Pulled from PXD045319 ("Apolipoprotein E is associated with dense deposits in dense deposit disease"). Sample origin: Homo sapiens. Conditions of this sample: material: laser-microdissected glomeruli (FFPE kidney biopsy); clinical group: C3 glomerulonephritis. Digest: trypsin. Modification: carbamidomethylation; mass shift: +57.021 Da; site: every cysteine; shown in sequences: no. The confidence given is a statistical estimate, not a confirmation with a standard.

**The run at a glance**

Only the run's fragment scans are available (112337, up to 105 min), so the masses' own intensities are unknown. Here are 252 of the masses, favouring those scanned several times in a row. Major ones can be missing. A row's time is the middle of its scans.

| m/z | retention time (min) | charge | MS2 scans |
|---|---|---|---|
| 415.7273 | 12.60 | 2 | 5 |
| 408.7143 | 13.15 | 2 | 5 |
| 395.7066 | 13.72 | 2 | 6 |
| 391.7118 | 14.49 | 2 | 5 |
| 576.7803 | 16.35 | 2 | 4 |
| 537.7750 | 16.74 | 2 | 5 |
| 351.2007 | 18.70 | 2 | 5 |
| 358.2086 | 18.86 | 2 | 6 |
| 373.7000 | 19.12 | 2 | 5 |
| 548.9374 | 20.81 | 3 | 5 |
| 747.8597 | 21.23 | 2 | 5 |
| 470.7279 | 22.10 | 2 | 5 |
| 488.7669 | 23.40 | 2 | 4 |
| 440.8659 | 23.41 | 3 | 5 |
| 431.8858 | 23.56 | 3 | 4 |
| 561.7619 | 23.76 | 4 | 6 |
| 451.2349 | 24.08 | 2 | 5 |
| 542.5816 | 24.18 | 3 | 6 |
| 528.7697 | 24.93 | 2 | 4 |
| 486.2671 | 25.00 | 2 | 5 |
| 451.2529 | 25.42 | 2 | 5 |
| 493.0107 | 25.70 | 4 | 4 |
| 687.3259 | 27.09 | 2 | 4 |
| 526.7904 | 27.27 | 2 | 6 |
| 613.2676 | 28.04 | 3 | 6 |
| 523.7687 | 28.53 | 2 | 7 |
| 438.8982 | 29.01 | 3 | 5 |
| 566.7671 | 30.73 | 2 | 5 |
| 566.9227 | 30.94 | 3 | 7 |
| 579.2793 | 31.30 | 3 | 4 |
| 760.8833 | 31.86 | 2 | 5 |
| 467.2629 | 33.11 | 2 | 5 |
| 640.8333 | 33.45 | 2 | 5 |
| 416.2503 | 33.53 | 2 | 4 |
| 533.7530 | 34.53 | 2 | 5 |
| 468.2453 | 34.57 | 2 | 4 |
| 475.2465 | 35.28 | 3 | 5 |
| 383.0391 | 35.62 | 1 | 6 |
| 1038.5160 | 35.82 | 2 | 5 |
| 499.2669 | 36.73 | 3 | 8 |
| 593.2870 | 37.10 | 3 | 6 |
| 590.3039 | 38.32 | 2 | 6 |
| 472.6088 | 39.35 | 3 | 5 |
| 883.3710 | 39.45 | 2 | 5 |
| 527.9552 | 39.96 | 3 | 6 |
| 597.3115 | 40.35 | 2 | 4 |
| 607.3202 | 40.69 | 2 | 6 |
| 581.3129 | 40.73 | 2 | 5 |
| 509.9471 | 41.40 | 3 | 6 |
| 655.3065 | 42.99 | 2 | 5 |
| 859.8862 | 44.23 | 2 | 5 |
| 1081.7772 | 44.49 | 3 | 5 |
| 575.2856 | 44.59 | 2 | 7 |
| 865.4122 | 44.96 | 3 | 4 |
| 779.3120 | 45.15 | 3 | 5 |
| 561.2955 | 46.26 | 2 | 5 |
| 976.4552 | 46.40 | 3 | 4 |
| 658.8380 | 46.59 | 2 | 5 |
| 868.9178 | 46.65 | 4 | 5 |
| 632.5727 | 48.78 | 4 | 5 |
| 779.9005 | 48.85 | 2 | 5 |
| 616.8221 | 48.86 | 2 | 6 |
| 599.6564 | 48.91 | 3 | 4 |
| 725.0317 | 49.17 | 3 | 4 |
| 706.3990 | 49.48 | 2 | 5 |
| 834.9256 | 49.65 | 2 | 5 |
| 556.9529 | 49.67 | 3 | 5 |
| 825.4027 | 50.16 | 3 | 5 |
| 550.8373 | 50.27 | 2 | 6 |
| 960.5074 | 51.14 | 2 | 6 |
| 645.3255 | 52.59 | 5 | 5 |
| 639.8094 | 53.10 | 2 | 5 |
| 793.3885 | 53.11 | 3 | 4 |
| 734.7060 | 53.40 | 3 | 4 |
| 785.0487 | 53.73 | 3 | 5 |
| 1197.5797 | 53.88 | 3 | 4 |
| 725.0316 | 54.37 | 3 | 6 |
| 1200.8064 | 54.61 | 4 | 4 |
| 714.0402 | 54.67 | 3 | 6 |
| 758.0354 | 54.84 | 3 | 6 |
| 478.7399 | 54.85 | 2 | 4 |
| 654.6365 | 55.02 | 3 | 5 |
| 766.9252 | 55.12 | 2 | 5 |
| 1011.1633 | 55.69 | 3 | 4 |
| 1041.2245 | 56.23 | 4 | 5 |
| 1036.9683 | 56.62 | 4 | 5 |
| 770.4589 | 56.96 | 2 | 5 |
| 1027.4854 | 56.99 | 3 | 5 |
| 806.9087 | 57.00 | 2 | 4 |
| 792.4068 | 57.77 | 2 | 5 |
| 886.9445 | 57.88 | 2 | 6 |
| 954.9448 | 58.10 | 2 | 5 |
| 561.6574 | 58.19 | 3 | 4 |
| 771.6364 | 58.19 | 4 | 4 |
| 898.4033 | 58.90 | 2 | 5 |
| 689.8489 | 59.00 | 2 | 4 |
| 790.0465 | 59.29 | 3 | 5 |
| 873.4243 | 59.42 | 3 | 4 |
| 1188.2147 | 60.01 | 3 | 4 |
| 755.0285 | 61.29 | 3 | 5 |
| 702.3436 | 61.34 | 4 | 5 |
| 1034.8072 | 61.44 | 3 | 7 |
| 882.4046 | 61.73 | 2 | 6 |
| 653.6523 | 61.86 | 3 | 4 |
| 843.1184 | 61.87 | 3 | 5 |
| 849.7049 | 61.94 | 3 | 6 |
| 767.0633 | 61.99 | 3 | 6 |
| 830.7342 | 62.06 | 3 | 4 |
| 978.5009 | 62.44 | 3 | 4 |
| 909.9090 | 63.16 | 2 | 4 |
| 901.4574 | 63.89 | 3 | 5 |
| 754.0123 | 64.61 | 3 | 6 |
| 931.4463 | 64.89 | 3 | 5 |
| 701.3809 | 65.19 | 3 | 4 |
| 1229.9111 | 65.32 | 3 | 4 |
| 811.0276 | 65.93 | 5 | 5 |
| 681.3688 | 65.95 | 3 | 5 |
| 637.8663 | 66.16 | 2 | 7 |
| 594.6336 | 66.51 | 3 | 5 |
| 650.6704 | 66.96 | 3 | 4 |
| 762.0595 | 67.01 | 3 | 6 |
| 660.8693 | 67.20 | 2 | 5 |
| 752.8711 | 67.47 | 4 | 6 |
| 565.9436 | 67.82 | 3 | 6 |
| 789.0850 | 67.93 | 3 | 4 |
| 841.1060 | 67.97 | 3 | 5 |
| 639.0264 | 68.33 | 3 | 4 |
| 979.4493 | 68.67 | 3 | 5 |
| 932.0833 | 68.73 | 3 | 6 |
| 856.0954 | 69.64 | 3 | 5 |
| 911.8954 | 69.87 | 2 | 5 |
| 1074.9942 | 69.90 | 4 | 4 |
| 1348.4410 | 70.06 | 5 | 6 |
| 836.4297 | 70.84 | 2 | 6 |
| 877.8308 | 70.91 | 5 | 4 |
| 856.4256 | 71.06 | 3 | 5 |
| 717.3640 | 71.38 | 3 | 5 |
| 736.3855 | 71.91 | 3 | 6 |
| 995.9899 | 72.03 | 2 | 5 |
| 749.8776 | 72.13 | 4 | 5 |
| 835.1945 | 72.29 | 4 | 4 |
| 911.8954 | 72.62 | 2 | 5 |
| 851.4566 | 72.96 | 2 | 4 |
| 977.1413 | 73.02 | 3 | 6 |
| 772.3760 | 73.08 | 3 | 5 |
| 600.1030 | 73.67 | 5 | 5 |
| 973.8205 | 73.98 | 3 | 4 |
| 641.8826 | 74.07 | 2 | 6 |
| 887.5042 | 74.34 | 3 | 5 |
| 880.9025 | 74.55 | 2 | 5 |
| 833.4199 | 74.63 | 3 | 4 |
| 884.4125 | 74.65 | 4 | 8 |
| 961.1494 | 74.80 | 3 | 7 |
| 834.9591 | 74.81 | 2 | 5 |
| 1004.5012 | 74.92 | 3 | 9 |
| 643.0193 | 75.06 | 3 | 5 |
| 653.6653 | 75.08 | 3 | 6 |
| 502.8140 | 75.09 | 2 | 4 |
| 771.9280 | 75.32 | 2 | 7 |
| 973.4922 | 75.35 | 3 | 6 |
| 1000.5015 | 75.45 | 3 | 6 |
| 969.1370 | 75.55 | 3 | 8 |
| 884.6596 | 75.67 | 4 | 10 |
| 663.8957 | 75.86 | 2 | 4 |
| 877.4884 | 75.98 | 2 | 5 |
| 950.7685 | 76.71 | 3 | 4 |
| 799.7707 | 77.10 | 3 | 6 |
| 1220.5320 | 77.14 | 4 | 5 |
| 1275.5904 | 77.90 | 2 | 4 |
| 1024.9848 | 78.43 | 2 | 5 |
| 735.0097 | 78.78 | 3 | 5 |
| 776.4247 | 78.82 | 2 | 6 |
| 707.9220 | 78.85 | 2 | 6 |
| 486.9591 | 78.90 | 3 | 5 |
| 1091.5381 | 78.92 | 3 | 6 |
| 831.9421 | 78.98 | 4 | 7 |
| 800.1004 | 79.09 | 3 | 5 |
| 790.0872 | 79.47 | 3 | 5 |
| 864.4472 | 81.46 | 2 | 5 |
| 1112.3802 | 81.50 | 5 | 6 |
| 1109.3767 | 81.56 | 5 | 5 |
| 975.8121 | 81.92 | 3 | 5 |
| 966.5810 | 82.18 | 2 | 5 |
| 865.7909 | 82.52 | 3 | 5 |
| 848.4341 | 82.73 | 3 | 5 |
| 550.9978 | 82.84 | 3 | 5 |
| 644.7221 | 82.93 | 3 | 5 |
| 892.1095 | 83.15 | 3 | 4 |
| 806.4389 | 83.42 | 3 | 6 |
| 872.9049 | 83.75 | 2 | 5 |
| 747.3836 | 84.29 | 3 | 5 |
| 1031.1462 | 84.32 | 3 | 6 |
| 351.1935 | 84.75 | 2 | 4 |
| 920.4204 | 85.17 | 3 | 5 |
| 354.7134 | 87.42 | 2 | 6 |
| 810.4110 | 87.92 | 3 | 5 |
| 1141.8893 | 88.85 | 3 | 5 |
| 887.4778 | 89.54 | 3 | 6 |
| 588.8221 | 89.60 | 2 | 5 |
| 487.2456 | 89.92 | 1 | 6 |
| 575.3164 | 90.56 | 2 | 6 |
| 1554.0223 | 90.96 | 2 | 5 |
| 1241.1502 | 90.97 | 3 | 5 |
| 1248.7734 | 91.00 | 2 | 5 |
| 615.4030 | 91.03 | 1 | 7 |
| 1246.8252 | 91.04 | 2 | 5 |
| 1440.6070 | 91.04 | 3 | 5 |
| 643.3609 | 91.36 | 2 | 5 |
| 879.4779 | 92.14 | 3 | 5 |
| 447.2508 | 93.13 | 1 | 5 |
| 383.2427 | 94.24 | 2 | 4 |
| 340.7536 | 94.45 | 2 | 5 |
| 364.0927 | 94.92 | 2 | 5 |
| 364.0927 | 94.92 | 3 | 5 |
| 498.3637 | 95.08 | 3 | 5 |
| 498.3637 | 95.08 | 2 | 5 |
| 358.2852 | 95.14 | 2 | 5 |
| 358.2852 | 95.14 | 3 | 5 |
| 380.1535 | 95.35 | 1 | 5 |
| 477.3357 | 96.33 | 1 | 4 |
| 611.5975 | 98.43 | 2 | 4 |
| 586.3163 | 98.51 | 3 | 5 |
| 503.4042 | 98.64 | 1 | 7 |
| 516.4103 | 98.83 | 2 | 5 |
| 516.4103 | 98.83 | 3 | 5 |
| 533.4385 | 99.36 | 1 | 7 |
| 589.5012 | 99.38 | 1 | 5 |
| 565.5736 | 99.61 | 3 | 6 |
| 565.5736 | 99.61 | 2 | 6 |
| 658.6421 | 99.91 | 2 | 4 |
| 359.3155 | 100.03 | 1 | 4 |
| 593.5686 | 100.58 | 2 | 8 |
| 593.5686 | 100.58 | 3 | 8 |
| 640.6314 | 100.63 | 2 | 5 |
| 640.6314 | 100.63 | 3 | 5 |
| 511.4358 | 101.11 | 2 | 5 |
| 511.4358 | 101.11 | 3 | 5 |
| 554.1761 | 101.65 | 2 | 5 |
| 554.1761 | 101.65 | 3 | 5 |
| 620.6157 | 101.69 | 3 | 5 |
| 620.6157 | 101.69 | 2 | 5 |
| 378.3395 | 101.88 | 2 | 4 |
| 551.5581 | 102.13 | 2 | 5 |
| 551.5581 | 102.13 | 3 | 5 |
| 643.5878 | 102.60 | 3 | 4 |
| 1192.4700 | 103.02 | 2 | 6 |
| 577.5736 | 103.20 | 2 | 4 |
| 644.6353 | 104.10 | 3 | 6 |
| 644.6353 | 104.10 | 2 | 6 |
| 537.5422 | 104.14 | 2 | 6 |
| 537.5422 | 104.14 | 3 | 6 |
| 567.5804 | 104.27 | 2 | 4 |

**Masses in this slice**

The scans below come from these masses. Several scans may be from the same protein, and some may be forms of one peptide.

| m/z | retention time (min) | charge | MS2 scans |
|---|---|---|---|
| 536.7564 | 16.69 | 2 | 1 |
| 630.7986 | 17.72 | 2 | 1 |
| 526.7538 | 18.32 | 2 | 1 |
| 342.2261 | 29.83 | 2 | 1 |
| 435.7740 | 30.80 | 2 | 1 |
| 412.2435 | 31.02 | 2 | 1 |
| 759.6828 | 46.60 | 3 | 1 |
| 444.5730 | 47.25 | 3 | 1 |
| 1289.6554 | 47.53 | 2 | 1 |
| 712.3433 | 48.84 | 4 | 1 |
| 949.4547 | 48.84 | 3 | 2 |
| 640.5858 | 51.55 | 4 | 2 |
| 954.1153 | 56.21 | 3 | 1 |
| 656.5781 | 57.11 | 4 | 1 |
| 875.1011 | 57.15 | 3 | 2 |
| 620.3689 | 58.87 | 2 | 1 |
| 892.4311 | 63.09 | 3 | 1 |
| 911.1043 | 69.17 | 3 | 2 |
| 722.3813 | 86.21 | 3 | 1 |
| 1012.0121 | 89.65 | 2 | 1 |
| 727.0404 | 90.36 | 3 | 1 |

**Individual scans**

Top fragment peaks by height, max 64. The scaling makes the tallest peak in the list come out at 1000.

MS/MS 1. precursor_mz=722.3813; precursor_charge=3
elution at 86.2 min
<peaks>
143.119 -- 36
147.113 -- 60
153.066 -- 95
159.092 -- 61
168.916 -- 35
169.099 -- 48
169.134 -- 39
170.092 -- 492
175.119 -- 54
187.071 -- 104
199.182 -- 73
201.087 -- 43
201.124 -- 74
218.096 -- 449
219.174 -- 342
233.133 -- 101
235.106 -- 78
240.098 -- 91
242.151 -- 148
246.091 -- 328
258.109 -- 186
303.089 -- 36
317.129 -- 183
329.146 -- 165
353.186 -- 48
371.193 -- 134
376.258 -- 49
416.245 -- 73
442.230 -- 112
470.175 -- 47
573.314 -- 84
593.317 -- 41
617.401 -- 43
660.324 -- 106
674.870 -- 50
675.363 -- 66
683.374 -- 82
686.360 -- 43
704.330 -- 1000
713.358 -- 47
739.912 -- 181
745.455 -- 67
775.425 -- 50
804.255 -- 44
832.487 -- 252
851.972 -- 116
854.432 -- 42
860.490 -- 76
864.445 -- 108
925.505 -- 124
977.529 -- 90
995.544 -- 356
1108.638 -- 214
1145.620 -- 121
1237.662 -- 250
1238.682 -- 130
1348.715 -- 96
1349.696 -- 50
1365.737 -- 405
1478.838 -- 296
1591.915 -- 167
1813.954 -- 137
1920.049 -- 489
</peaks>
Best hit: NMAEQIIQEIYSQIQSK[+14.0157]K
Estimated confidence: 0.85
Source protein: Transketolase (TKT, P29401)
Peak labels:
- y1, 147.113
- int. AE, 201.087
- a2, 218.096
- int. EQ-H2O, 240.098
- int. QI, 242.151
- b2, 246.091
- int. EQ, 258.109
- b3, 317.129
- int. AEQ, 329.146
- int. EQI, 371.193
- y3, 376.258
- int. AEQI, 442.230
- y5, 617.401
- y11-NH3++, 674.870
- y11++, 683.374
- y12++, 739.912
- y6, 745.455
- y7, 832.487
- y14-NH3++, 851.972
- y14++, 860.490
- y8-H2O, 977.529
- y8, 995.544
- y9, 1108.638
- y10, 1237.662
- y11-NH3, 1348.715
- y11, 1365.737
- y12, 1478.838
- y13, 1591.915
- y16, 1920.049

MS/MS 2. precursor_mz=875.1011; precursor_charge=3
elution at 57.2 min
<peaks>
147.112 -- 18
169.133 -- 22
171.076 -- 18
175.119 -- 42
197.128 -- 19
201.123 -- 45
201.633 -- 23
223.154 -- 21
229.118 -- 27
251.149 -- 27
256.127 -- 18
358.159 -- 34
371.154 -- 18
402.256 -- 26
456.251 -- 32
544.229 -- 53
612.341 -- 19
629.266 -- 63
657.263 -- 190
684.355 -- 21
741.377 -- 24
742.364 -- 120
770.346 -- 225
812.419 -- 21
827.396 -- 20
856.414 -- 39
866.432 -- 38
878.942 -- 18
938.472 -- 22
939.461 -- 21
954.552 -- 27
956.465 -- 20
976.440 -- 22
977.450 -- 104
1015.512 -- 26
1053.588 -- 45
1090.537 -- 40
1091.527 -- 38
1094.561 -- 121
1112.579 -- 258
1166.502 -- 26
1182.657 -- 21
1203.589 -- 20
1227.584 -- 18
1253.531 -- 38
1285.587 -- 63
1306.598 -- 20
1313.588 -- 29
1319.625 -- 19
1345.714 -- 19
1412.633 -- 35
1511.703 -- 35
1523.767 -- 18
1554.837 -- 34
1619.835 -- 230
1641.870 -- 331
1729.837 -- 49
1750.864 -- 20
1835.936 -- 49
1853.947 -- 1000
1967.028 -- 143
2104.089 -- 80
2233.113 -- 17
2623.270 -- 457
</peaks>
Best hit: FNEEHIPDSPFVVPVASPSGDARR
Estimated confidence: 0.99
Source protein: Filamin-A (FLNA, P21333)
Peak labels:
- int. VP-CO, 169.133
- y1, 175.119
- int. VP, 197.128
- y3++, 201.633
- int. HI-CO, 223.154
- int. HI, 251.149
- int. ASP, 256.127
- y3, 402.256
- a5, 629.266
- b5, 657.263
- b6, 770.346
- y16-H2O++, 812.419
- y17++, 878.942
- y10, 1015.512
- y11-H2O, 1094.561
- y11, 1112.579
- b10, 1166.502
- a11, 1285.587
- b11, 1313.588
- b12, 1412.633
- b13, 1511.703
- y15, 1554.837
- y16, 1641.870
- y18-H2O, 1835.936
- y18, 1853.947
- y19, 1967.028
- y20, 2104.089
- y21, 2233.113
- precursor, 2623.270

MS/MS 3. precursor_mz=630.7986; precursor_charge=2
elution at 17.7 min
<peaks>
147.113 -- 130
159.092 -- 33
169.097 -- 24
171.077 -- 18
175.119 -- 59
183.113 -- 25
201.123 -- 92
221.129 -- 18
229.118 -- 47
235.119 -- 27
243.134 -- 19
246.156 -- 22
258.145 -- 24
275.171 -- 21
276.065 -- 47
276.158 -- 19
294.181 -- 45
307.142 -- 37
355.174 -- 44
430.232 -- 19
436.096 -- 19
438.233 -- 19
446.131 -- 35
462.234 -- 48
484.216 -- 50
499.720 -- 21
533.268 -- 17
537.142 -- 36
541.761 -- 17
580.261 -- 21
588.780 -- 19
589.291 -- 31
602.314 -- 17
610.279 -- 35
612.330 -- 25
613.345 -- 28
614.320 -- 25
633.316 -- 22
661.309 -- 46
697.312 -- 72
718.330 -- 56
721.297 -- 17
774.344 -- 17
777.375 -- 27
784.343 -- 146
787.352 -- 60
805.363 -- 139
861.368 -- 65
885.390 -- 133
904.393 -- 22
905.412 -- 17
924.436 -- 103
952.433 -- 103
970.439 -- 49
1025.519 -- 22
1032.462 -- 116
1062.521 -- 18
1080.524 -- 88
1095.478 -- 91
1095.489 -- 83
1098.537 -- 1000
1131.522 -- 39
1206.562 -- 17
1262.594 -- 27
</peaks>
Best hit: EKGSGGSGGGSQPR
Estimated confidence: 0.30
Source protein: Homeobox protein cut-like 1 (CUX1, P39880), if the peptide is right
Peak labels:
- y1, 175.119
- b2, 258.145
- b10, 774.344
- b11, 861.368
Looks chimeric with: CDCTPCGTEACDPHSGHCLCK/4 at m/z 631.23, with y1 147.113, b2 276.065, y2 307.142, b3 436.096, b4 537.142, y4 580.261, y9 1095.478

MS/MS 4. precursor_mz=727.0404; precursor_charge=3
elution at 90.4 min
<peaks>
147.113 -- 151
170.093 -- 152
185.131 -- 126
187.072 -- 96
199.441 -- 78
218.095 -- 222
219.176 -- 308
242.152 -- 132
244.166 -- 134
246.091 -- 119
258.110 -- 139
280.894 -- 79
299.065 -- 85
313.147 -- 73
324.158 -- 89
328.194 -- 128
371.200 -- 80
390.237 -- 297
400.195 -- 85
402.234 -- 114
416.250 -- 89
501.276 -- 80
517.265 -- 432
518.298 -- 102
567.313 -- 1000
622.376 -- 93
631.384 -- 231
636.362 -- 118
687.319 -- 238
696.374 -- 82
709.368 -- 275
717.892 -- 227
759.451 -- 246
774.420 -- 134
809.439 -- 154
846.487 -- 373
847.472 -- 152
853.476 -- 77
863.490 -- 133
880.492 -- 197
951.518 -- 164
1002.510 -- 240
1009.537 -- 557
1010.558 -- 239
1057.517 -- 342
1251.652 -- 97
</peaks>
Relative to scan 1, the neutral mass is about 13.98 Da heavier. The peaks in common include that scan's b2 and y1. Moved by the same mass: scan 1's y3 to 390.237, y5 to 631.384, y8 to 1009.537, y10 to 1251.652.
Best hit: NMAEQIIQEIYSQIQSK[+27.9949]K
Estimated confidence: 0.90
Source protein: Transketolase (TKT, P29401)
Peak labels:
- y1, 147.113
- a2, 218.095
- b2, 246.091
- y3, 390.237
- y4-NH3, 501.276
- y4, 518.298
- y5, 631.384
- b6, 687.319
- y6, 759.451
- y7, 846.487
- y8, 1009.537
- b9, 1057.517
- y10, 1251.652

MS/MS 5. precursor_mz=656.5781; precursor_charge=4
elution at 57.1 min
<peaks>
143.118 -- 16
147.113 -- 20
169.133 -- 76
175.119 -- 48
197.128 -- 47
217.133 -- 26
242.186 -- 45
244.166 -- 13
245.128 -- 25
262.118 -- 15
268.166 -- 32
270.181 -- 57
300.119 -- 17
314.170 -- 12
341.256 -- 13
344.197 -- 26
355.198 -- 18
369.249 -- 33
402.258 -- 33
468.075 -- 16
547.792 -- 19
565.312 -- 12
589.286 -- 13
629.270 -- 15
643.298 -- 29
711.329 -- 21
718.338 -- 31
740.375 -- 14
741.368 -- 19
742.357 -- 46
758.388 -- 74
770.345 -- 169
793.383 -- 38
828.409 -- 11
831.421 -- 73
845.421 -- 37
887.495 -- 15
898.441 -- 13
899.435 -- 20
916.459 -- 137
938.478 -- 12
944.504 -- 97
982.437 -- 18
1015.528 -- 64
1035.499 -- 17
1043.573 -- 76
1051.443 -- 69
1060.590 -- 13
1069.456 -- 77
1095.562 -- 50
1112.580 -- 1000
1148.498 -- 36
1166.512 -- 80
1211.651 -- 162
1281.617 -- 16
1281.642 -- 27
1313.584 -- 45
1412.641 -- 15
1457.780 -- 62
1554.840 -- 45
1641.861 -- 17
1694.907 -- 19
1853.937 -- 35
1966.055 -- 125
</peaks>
Same neutral mass as scan 2, in a different charge state and at about the same time. Shared peaks include scan 2's b12, y1, y3, y10, y11, y15, y16 and y18.
Best hit: FNEEHIPDSPFVVPVASPSGDARR
Estimated confidence: 0.99
Source protein: Filamin-A (FLNA, P21333)
Peak labels:
- int. VP-CO, 169.133
- y1, 175.119
- int. VP, 197.128
- int. PF-CO, 217.133
- int. PF, 245.128
- b2, 262.118
- int. PVA, 268.166
- int. PDS, 300.119
- int. PFV, 344.197
- int. PVAS, 355.198
- y3, 402.258
- y11-H2O++, 547.792
- y7-H2O, 740.375
- y7-NH3, 741.368
- y7, 758.388
- b6, 770.345
- y8, 845.421
- y9-H2O, 898.441
- y9-NH3, 899.435
- y9, 916.459
- b8, 982.437
- y10, 1015.528
- b9-H2O, 1051.443
- b9, 1069.456
- y11-NH3, 1095.562
- y11, 1112.580
- b10-H2O, 1148.498
- b10, 1166.512
- y12, 1211.651
- b11, 1313.584
- b12, 1412.641
- y14, 1457.780
- y15, 1554.840
- y16, 1641.861
- y18, 1853.937

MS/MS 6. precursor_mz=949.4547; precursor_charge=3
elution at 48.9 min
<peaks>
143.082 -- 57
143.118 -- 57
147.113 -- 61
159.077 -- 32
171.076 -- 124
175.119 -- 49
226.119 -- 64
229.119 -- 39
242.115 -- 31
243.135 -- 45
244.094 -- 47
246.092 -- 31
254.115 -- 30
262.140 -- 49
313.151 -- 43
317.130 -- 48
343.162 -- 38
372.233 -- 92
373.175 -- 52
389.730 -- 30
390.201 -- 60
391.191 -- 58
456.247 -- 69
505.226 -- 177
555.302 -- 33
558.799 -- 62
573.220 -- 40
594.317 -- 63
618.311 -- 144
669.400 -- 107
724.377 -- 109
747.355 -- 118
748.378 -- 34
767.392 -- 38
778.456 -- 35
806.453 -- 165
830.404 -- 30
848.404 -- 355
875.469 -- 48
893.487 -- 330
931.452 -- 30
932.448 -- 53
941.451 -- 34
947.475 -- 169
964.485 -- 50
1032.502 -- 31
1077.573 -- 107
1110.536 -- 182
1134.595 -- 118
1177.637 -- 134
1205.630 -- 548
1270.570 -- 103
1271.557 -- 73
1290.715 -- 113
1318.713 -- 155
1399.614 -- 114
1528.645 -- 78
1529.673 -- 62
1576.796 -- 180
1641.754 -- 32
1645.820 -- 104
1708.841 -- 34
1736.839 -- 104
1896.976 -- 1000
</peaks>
Best hit: GAIDAK[+14.0157]VHSPSGALEECYVTEIDQDK
Estimated confidence: 0.60
Close rivals: GAID[+14.0157]AKVHSPSGALEECYVTEIDQDK (0.05)
The fragments leave the site open.
Source protein: Filamin-A (FLNA, P21333), if the peptide is right
Peak labels for the first candidate:
- y1, 147.113
- int. ID, 229.119
- int. PSG, 242.115
- int. LE, 243.135
- int. DQ, 244.094
- y2, 262.140
- int. PSGA, 313.151
- y3-NH3, 373.175
- y3, 390.201
- y4, 505.226
- b12-H2O++, 558.799
- b13-H2O++, 594.317
- y5, 618.311
- b7, 669.400
- b15++, 724.377
- y6, 747.355
- a8, 778.456
- b8, 806.453
- y7-H2O, 830.404
- y7, 848.404
- b9-H2O, 875.469
- b9, 893.487
- b18-H2O++, 941.451
- y8, 947.475
- b11, 1077.573
- y9, 1110.536
- b12, 1134.595
- a13, 1177.637
- b13, 1205.630
- y10, 1270.570
- a14, 1290.715
- b14, 1318.713
- y11, 1399.614
- y12, 1528.645
- b16, 1576.796
- y13, 1641.754
- a17, 1708.841
- b17, 1736.839

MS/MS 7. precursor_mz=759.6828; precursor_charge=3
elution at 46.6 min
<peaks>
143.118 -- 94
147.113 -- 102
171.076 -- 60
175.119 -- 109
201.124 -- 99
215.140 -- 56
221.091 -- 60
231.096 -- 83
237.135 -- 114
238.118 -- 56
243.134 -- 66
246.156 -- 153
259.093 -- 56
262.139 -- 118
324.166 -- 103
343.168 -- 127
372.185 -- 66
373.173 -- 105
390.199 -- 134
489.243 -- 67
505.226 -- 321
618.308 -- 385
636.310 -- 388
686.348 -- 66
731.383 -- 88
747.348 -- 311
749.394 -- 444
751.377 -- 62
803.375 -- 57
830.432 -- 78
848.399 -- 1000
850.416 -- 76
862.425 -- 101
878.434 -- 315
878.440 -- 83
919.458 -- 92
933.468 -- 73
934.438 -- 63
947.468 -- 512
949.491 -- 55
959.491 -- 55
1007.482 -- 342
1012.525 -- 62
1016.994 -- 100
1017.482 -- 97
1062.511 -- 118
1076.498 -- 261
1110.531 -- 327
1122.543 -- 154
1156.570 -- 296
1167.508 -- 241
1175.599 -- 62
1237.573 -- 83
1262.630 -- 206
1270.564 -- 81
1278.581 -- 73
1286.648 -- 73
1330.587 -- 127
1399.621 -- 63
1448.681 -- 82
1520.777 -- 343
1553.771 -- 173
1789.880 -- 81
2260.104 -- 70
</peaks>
Best hit: VHSPSGALEECYVTEIDQDK
Estimated confidence: 0.99
Source protein: Filamin-A (FLNA, P21333)
Peak labels:
- y1, 147.113
- int. VT, 201.124
- int. LE-CO, 215.140
- int. TE, 231.096
- b2, 237.135
- int. LE, 243.134
- int. EE, 259.093
- y2, 262.139
- b3, 324.166
- y3-H2O, 372.185
- y3-NH3, 373.173
- y3, 390.199
- y4, 505.226
- y5, 618.308
- b7, 636.310
- b8-H2O, 731.383
- y6, 747.348
- b8, 749.394
- y7, 848.399
- b9, 878.434
- y8, 947.468
- b10, 1007.482
- y9, 1110.531
- b11, 1167.508
- y10, 1270.564
- b12, 1330.587

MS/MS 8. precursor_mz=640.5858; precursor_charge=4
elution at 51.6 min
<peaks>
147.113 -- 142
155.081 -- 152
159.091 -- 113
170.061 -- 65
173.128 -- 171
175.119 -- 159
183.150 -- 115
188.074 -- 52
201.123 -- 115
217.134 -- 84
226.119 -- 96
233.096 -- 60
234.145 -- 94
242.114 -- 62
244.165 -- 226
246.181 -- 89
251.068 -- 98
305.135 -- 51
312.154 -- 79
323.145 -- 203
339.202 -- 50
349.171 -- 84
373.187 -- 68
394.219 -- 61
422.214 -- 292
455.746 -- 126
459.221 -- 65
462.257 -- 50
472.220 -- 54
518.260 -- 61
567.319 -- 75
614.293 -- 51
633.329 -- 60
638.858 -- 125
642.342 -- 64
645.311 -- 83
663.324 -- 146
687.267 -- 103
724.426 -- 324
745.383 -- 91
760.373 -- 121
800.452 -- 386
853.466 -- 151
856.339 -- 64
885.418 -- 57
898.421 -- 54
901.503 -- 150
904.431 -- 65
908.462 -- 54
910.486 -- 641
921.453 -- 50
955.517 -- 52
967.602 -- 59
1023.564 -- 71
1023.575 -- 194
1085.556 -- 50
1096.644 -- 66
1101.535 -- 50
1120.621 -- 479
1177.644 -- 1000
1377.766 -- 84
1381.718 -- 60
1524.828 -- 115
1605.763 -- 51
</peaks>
Best hit: GQHVPGSPFQFTVGPLGEGGAHKVR
Estimated confidence: 0.99
Source protein: Filamin-A (FLNA, P21333) (or a close relative)
Peak labels:
- int. PG, 155.081
- int. TV-CO, 173.128
- y1, 175.119
- int. TV, 201.123
- int. PGS, 242.114
- b3-H2O, 305.135
- b3, 323.145
- int. PFQ, 373.187
- a4, 394.219
- b4, 422.214
- y9++, 455.746
- b10++, 518.260
- int. PGSPFQ, 614.293
- y13++, 638.858
- b7-H2O, 645.311
- b7, 663.324
- y7, 724.426
- b8, 760.373
- y8, 853.466
- y9, 910.486
- y10, 1023.575
- y11, 1120.621
- y12, 1177.644
- y14, 1377.766
- y15, 1524.828

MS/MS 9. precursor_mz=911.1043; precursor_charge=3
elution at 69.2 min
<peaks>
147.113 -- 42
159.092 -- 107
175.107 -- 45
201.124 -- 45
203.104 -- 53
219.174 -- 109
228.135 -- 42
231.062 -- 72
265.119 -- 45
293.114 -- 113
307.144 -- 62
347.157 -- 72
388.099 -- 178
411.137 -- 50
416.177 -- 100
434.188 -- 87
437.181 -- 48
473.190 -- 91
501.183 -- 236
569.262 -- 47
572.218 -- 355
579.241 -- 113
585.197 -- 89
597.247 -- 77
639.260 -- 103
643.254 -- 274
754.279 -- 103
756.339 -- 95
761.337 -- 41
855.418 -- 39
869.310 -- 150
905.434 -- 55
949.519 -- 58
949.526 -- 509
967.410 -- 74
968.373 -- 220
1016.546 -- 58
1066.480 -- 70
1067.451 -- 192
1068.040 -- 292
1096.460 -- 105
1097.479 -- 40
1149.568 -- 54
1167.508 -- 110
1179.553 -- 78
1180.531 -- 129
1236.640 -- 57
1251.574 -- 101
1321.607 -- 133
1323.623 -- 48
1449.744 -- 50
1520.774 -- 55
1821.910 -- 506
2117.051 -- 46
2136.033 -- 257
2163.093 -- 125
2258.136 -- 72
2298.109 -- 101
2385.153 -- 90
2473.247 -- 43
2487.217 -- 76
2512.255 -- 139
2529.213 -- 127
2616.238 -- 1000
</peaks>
Best hit: NIEEHASADVEKMILGNKCDVNDK at M+2
Estimated confidence: 0.50
Source protein: Ras-related protein Rab-8A (RAB8A, P61006), if the peptide is right
Peak labels:
- y1, 147.113
- b2, 228.135
- b9, 967.410
- b10, 1066.480
- y22++, 1251.574
- b12, 1323.623

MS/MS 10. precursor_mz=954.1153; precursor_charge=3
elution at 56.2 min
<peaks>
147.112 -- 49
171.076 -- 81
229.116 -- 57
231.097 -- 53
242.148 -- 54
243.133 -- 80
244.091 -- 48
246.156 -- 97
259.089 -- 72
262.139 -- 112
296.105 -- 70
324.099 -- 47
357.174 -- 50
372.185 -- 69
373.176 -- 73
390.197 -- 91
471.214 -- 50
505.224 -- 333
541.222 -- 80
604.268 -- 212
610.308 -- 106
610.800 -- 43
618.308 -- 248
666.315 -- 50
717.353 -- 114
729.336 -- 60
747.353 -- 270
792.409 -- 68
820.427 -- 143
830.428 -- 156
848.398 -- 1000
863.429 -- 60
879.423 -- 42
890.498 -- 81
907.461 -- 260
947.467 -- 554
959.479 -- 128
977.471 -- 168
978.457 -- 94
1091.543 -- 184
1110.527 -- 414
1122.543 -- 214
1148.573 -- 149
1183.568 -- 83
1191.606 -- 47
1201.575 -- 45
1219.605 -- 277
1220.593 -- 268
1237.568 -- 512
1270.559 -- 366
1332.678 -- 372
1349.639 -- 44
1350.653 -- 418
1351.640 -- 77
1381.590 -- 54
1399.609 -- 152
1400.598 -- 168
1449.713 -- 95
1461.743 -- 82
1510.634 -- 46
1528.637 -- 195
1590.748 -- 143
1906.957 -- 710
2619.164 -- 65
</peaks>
Compared with scan 7, the neutral mass is about 583.30 Da heavier. Shared peaks include that scan's y3, y4, y5, y6, y7, y8, y9 and y10. Shifted by that mass: scan 7's b2 to 820.427 (b8 here), b3 to 907.461 (b9 here), b7 to 1219.605 (b13 here), b8 to 1332.678 (b14 here), b9 to 1461.743 (b15 here).
Best hit: GAIDAK[+27.9949]VHSPSGALEECYVTEIDQDK
Estimated confidence: 0.90
Source protein: Filamin-A (FLNA, P21333)
Peak labels:
- y1, 147.112
- int. ID, 229.116
- int. TE, 231.097
- b3, 242.148
- int. LE, 243.133
- int. DQ, 244.091
- y2, 262.139
- int. CY-CO, 296.105
- int. CY, 324.099
- b4, 357.174
- y3-H2O, 372.185
- y3-NH3, 373.176
- y3, 390.197
- y4, 505.224
- b13++, 610.308
- y5, 618.308
- y6-H2O, 729.336
- y6, 747.353
- b8, 820.427
- y7, 848.398
- b9, 907.461
- y8, 947.467
- b11, 1091.543
- y9, 1110.527
- b12, 1148.573
- a13, 1191.606
- b13-H2O, 1201.575
- b13, 1219.605
- y10, 1270.559
- b14, 1332.678
- y11-H2O, 1381.590
- y11, 1399.609
- b15, 1461.743
- y12-H2O, 1510.634
- y12, 1528.637
- y23, 2619.164

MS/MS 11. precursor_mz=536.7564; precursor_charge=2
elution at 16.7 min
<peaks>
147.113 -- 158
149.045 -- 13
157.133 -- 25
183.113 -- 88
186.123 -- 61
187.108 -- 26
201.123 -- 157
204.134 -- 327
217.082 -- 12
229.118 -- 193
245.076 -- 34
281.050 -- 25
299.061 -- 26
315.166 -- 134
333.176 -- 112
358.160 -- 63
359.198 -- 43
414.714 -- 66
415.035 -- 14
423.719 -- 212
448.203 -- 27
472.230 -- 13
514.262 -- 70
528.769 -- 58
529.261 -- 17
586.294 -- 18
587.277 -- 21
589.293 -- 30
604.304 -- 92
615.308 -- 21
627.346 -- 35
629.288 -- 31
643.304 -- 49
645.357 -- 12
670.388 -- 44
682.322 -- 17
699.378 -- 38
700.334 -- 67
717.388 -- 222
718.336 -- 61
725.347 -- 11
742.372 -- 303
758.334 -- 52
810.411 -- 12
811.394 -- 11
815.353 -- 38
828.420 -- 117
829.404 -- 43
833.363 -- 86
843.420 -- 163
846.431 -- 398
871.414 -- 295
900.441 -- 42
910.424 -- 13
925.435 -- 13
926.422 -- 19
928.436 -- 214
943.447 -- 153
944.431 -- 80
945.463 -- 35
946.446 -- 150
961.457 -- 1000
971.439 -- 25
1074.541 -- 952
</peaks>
Best hit: no confident match

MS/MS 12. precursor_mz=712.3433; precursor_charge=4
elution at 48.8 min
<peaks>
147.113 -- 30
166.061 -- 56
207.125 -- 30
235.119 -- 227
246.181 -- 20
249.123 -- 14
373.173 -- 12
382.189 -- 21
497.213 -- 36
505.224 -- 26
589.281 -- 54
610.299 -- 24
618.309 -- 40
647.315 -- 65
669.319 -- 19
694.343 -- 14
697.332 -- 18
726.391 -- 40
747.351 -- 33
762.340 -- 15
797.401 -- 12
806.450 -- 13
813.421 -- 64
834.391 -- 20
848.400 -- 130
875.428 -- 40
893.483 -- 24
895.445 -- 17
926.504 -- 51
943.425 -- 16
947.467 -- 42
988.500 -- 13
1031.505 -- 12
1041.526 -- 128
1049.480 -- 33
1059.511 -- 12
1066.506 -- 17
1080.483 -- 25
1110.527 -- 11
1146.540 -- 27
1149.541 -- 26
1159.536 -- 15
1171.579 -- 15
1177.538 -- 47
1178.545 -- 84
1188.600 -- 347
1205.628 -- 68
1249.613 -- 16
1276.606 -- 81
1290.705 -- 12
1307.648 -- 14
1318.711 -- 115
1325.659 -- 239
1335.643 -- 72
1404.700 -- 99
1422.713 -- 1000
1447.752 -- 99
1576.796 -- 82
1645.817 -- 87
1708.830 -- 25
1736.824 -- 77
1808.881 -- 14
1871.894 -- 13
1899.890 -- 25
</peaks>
Best hit: none found

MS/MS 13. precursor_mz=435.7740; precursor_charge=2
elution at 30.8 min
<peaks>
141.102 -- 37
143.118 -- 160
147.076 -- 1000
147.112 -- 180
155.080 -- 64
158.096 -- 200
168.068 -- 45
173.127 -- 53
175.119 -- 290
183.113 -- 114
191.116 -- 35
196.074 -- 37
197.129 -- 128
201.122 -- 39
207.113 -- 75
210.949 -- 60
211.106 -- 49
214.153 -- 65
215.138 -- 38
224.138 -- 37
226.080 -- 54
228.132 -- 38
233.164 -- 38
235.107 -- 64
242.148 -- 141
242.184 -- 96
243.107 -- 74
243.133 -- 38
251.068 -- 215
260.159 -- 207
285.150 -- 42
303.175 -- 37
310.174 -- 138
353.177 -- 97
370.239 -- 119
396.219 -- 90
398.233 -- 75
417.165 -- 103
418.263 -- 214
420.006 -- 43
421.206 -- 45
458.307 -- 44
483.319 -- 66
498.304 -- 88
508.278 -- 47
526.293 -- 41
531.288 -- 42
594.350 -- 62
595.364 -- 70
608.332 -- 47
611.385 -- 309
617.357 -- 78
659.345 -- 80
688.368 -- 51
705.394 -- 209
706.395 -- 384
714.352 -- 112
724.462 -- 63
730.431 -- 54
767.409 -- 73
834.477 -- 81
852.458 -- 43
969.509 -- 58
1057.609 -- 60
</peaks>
Best hit: LKQIGALQ
Estimated confidence: 0.50
Source protein: Glutaredoxin-1 (GLRX, P35754), if the peptide is right
Peak labels:
- y1, 147.076
- b4-H2O++, 233.164
- y2-H2O, 242.148
- b2, 242.184
- y2-NH3, 243.133
- y2, 260.159
- b3, 370.239
- b4, 483.319
- b6-NH3, 594.350
- b6, 611.385
- b7, 724.462

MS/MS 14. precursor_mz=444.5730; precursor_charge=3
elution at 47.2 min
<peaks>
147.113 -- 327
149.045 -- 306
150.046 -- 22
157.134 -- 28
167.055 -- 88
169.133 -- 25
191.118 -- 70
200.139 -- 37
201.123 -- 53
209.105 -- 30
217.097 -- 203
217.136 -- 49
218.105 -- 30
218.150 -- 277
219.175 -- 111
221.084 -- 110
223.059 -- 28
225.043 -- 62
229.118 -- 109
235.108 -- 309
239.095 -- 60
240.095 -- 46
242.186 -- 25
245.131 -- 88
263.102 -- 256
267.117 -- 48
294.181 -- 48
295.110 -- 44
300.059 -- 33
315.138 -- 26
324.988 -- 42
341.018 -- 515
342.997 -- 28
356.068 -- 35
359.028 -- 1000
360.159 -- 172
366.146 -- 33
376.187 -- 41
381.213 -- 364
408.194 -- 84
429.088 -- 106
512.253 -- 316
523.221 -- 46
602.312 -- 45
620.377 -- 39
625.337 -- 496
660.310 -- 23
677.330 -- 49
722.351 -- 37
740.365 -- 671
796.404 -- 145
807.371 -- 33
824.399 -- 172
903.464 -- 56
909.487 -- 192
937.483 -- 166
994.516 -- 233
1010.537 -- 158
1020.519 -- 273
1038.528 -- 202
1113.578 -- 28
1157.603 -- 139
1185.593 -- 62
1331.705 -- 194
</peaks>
Best hit: RRGFCFITFK
Estimated confidence: 0.99
Source protein: Heterogeneous nuclear ribonucleoprotein D0 (HNRNPD, Q14103)
Peak labels:
- y1, 147.113
- y2, 294.181
- b5-NH3, 660.310
- b5, 677.330
- a6, 796.404
- b6-NH3, 807.371
- b6, 824.399
- a7, 909.487
- b7, 937.483
- a8, 1010.537
- b8-H2O, 1020.519
- b8, 1038.528
- a9, 1157.603
- b9, 1185.593
- precursor, 1331.705

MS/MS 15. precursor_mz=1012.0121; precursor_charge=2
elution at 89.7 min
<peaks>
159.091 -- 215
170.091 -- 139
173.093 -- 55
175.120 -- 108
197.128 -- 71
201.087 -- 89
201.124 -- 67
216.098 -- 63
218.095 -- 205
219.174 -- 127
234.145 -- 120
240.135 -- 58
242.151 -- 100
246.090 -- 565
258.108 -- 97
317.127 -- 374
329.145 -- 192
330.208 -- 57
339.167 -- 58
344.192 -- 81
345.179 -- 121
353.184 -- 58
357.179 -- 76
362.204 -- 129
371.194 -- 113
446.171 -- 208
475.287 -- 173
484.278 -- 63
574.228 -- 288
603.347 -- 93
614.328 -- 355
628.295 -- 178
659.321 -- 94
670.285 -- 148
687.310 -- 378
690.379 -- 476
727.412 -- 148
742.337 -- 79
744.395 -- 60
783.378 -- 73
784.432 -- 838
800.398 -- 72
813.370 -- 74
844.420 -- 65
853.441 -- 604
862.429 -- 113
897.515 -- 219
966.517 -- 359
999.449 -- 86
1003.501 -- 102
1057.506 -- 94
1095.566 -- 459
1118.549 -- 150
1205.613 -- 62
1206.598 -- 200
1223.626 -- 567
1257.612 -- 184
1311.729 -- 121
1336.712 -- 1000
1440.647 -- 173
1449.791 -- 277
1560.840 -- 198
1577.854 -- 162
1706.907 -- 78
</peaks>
Relative to scan 1, this peptide measures about 142.11 Da lighter. The peaks in common include that scan's b2 and b3. Shifted by that mass: that scan's y3 to 234.145 (y2 here), y5 to 475.287 (y4 here), y6 to 603.347 (y5 here), y7 to 690.379 (y6 here), y8 to 853.441 (y7 here).
Best hit: NMAEQIIQEIYSQIQSK
Estimated confidence: 0.99
Source protein: Transketolase (TKT, P29401)
Peak labels:
- int. SQ, 216.098
- a2, 218.095
- y2, 234.145
- int. QI, 242.151
- b2, 246.090
- b3, 317.127
- int. AEQ, 329.145
- y3-H2O, 344.192
- y3-NH3, 345.179
- int. EQI-H2O, 353.184
- y3, 362.204
- int. EQI, 371.194
- b4, 446.171
- y4, 475.287
- int. EQII, 484.278
- b5, 574.228
- y5, 603.347
- a6, 659.321
- b6-NH3, 670.285
- b6, 687.310
- y6, 690.379
- b7-NH3, 783.378
- b7, 800.398
- y7, 853.441
- y8, 966.517
- precursor-NH3++, 1003.501
- b9, 1057.506
- y9, 1095.566
- y10-H2O, 1205.613
- y10-NH3, 1206.598
- y10, 1223.626
- y11, 1336.712
- y12, 1449.791
- y13-NH3, 1560.840
- y13, 1577.854
- y14, 1706.907
Looks chimeric with: EAGVEAAPETVEADAWVTEALLGLPAAAER/3 at m/z 1012.84, with y1 175.120, b2 201.087, b3 258.108, b4 357.179, y6 614.328, b7 628.295, y7 727.412, y8 784.432, y9 897.515, y13 1311.729, b15 1440.647

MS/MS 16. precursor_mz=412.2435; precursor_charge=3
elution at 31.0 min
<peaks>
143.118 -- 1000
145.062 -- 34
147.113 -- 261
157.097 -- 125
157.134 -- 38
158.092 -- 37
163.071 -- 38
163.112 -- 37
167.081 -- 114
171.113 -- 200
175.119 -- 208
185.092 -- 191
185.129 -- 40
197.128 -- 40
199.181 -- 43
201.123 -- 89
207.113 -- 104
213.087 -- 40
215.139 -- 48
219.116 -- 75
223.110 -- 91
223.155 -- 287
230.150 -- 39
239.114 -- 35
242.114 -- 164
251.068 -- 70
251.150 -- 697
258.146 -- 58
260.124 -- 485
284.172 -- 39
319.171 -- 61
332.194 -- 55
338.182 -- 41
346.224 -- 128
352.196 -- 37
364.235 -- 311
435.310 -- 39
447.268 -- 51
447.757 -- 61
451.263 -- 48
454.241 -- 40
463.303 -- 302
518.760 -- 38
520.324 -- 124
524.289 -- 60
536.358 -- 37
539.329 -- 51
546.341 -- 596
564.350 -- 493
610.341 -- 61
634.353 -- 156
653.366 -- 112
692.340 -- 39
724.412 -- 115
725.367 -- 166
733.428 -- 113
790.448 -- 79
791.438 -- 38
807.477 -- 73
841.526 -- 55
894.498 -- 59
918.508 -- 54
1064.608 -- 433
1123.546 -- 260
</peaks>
Best hit: no reliable match

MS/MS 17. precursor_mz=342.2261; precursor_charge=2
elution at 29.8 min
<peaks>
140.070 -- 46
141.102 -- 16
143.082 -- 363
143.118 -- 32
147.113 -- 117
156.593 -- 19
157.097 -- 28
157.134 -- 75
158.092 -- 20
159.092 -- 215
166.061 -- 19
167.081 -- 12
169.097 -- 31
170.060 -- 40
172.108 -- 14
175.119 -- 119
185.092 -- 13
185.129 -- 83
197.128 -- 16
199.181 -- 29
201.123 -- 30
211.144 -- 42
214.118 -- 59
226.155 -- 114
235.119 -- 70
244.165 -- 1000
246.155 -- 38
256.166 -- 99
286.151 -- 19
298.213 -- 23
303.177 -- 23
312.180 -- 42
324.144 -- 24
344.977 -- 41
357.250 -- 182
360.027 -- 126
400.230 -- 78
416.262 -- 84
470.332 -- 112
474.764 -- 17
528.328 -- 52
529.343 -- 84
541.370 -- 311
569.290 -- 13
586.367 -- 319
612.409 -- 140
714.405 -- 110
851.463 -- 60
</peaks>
Best hit: AAALLPK
Estimated confidence: 0.99
Source protein: Bifunctional heparan sulfate N-deacetylase/N-sulfotransferase 1 (NDST1, P52848)
Peak labels:
- b2, 143.082
- y1, 147.113
- int. AL-CO, 157.134
- int. AL, 185.129
- int. LP, 211.144
- b3, 214.118
- y2-H2O, 226.155
- y2, 244.165
- int. AAL, 256.166
- int. ALL, 298.213
- y3, 357.250
- y4, 470.332
- y5, 541.370
- y6, 612.409

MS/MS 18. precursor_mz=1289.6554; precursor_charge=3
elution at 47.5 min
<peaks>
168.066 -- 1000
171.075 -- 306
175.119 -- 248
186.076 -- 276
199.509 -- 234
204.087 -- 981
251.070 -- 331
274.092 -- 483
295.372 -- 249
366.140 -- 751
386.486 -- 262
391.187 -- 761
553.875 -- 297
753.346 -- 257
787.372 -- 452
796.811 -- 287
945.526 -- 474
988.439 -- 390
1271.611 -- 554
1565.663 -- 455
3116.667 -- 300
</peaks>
Best hit: unknown

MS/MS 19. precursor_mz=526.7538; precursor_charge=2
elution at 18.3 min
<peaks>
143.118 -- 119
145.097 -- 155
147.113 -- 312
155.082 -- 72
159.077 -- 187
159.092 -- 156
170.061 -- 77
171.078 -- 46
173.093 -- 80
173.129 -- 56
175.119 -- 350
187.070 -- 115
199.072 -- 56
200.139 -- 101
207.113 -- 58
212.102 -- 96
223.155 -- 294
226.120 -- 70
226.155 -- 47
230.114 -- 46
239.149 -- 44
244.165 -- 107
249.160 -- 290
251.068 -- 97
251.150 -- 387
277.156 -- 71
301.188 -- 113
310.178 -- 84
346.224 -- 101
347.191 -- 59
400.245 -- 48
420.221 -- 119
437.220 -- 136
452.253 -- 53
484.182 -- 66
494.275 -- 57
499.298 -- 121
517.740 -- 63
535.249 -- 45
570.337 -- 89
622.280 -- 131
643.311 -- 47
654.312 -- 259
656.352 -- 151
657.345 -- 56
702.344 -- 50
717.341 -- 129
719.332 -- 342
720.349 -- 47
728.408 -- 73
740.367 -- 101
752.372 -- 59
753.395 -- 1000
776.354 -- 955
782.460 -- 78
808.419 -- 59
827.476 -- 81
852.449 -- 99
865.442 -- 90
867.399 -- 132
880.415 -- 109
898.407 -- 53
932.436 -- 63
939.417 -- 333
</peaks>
Best hit: IYGPSDSASR
Estimated confidence: 0.99
Source protein: Plexin domain-containing protein 2 (PLXDC2, Q6UX71)
Peak labels:
- y1, 175.119
- a2, 249.160
- b2, 277.156
- y4, 420.221
- y5, 535.249
- y6, 622.280
- y7, 719.332
- y8, 776.354
- y9, 939.417

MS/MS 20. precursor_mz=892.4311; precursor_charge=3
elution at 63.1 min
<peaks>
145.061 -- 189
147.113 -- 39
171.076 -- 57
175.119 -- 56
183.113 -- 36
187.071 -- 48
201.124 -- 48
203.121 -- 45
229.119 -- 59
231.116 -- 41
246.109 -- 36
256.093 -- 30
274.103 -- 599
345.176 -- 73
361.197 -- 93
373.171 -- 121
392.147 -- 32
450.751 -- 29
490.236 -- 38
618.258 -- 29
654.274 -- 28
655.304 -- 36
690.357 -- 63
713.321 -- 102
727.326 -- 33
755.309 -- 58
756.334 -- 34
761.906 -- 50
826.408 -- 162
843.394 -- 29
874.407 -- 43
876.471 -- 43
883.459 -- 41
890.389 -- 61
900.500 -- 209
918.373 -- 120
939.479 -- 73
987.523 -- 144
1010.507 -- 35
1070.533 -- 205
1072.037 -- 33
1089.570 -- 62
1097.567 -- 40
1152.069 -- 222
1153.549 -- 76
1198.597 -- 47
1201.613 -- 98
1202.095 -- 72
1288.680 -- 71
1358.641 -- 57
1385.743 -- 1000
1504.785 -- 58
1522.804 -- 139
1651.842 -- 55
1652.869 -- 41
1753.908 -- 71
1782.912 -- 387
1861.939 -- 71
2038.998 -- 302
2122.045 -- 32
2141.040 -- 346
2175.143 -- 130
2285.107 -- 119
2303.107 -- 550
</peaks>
Best hit: no peptide assigned

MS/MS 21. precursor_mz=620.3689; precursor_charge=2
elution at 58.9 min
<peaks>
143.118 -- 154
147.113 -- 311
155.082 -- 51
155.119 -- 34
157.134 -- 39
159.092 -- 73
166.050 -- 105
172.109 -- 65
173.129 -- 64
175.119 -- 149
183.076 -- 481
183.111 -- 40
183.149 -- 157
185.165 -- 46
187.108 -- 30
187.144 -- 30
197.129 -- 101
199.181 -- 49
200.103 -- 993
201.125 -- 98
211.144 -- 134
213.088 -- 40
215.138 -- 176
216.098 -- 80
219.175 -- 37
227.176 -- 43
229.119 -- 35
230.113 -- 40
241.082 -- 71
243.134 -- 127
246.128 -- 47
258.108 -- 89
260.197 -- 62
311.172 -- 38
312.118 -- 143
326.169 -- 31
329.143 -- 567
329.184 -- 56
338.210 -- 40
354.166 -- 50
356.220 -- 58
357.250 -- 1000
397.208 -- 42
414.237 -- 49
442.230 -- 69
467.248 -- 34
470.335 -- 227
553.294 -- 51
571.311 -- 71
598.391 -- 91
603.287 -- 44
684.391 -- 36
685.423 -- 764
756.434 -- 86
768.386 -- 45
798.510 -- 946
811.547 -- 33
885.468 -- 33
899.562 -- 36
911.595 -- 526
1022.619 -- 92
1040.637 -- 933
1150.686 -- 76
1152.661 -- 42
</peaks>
Best hit: AQEILSQLPIK
Estimated confidence: 0.99
Source protein: Glutaredoxin-1 (GLRX, P35754)
Peak labels:
- y1, 147.113
- a2, 172.109
- int. LS-CO, 173.129
- b2-NH3, 183.076
- int. LS-H2O, 183.111
- int. LP-CO, 183.149
- int. IL-CO, 199.181
- b2, 200.103
- int. LS, 201.125
- int. LP, 211.144
- int. EI-CO, 215.138
- int. SQ, 216.098
- int. IL, 227.176
- int. QE-CO, 230.113
- int. EI, 243.134
- int. QE, 258.108
- y2, 260.197
- int. LSQ-H2O, 311.172
- b3-NH3, 312.118
- b3, 329.143
- int. LSQ, 329.184
- int. EIL-H2O, 338.210
- int. EIL, 356.220
- y3, 357.250
- a4, 414.237
- b4, 442.230
- y4, 470.335
- y5, 598.391
- y6, 685.423
- y7, 798.510
- y8, 911.595
- y9-H2O, 1022.619
- y9, 1040.637
- y10-H2O, 1150.686

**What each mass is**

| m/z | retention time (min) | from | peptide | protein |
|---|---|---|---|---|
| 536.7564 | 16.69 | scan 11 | unknown | - |
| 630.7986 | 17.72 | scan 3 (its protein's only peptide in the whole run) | EKGSGGSGGGSQPR (only a guess) | CUX1, if the peptide is right (rests on one peptide) |
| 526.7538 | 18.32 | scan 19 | IYGPSDSASR | PLXDC2 |
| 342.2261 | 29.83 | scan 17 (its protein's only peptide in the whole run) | AAALLPK | NDST1 (rests on one peptide) |
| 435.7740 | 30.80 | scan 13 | LKQIGALQ (uncertain) | GLRX, if the peptide is right |
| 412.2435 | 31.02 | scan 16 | unknown | - |
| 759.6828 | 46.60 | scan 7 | VHSPSGALEECYVTEIDQDK | FLNA |
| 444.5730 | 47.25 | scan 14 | RRGFCFITFK | HNRNPD |
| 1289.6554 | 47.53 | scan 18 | unknown | - |
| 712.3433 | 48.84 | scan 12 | unknown | - |
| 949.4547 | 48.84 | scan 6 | GAIDAK[+14.0157]VHSPSGALEECYVTEIDQDK (uncertain) | FLNA, if the peptide is right |
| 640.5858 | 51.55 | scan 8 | GQHVPGSPFQFTVGPLGEGGAHKVR | FLNA (or a close relative) |
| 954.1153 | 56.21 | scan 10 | GAIDAK[+27.9949]VHSPSGALEECYVTEIDQDK | FLNA |
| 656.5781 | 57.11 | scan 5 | FNEEHIPDSPFVVPVASPSGDARR | FLNA |
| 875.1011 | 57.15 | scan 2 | FNEEHIPDSPFVVPVASPSGDARR | FLNA |
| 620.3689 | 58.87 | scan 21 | AQEILSQLPIK | GLRX |
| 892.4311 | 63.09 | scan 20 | unknown | - |
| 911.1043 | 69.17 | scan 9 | NIEEHASADVEKMILGNKCDVNDK at M+2 (uncertain) | RAB8A, if the peptide is right |
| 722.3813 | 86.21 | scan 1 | NMAEQIIQEIYSQIQSK[+14.0157]K | TKT |
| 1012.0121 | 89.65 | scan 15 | NMAEQIIQEIYSQIQSK | TKT |
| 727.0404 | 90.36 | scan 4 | NMAEQIIQEIYSQIQSK[+27.9949]K | TKT |

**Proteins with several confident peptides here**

- Scans 1, 4 and 15: 2 peptides of Transketolase (TKT, P29401). These scans cover residues 265-282 of its 623 residues.
- Scans 2, 5, 7, 8 and 10: 4 peptides of Filamin-A (FLNA, P21333). These scans cover residues 2218-2242, 2311-2334 and 2362-2387 of its 2647 residues. 1 of the peptides could also come from a close relative. Scan 6 may belong here too.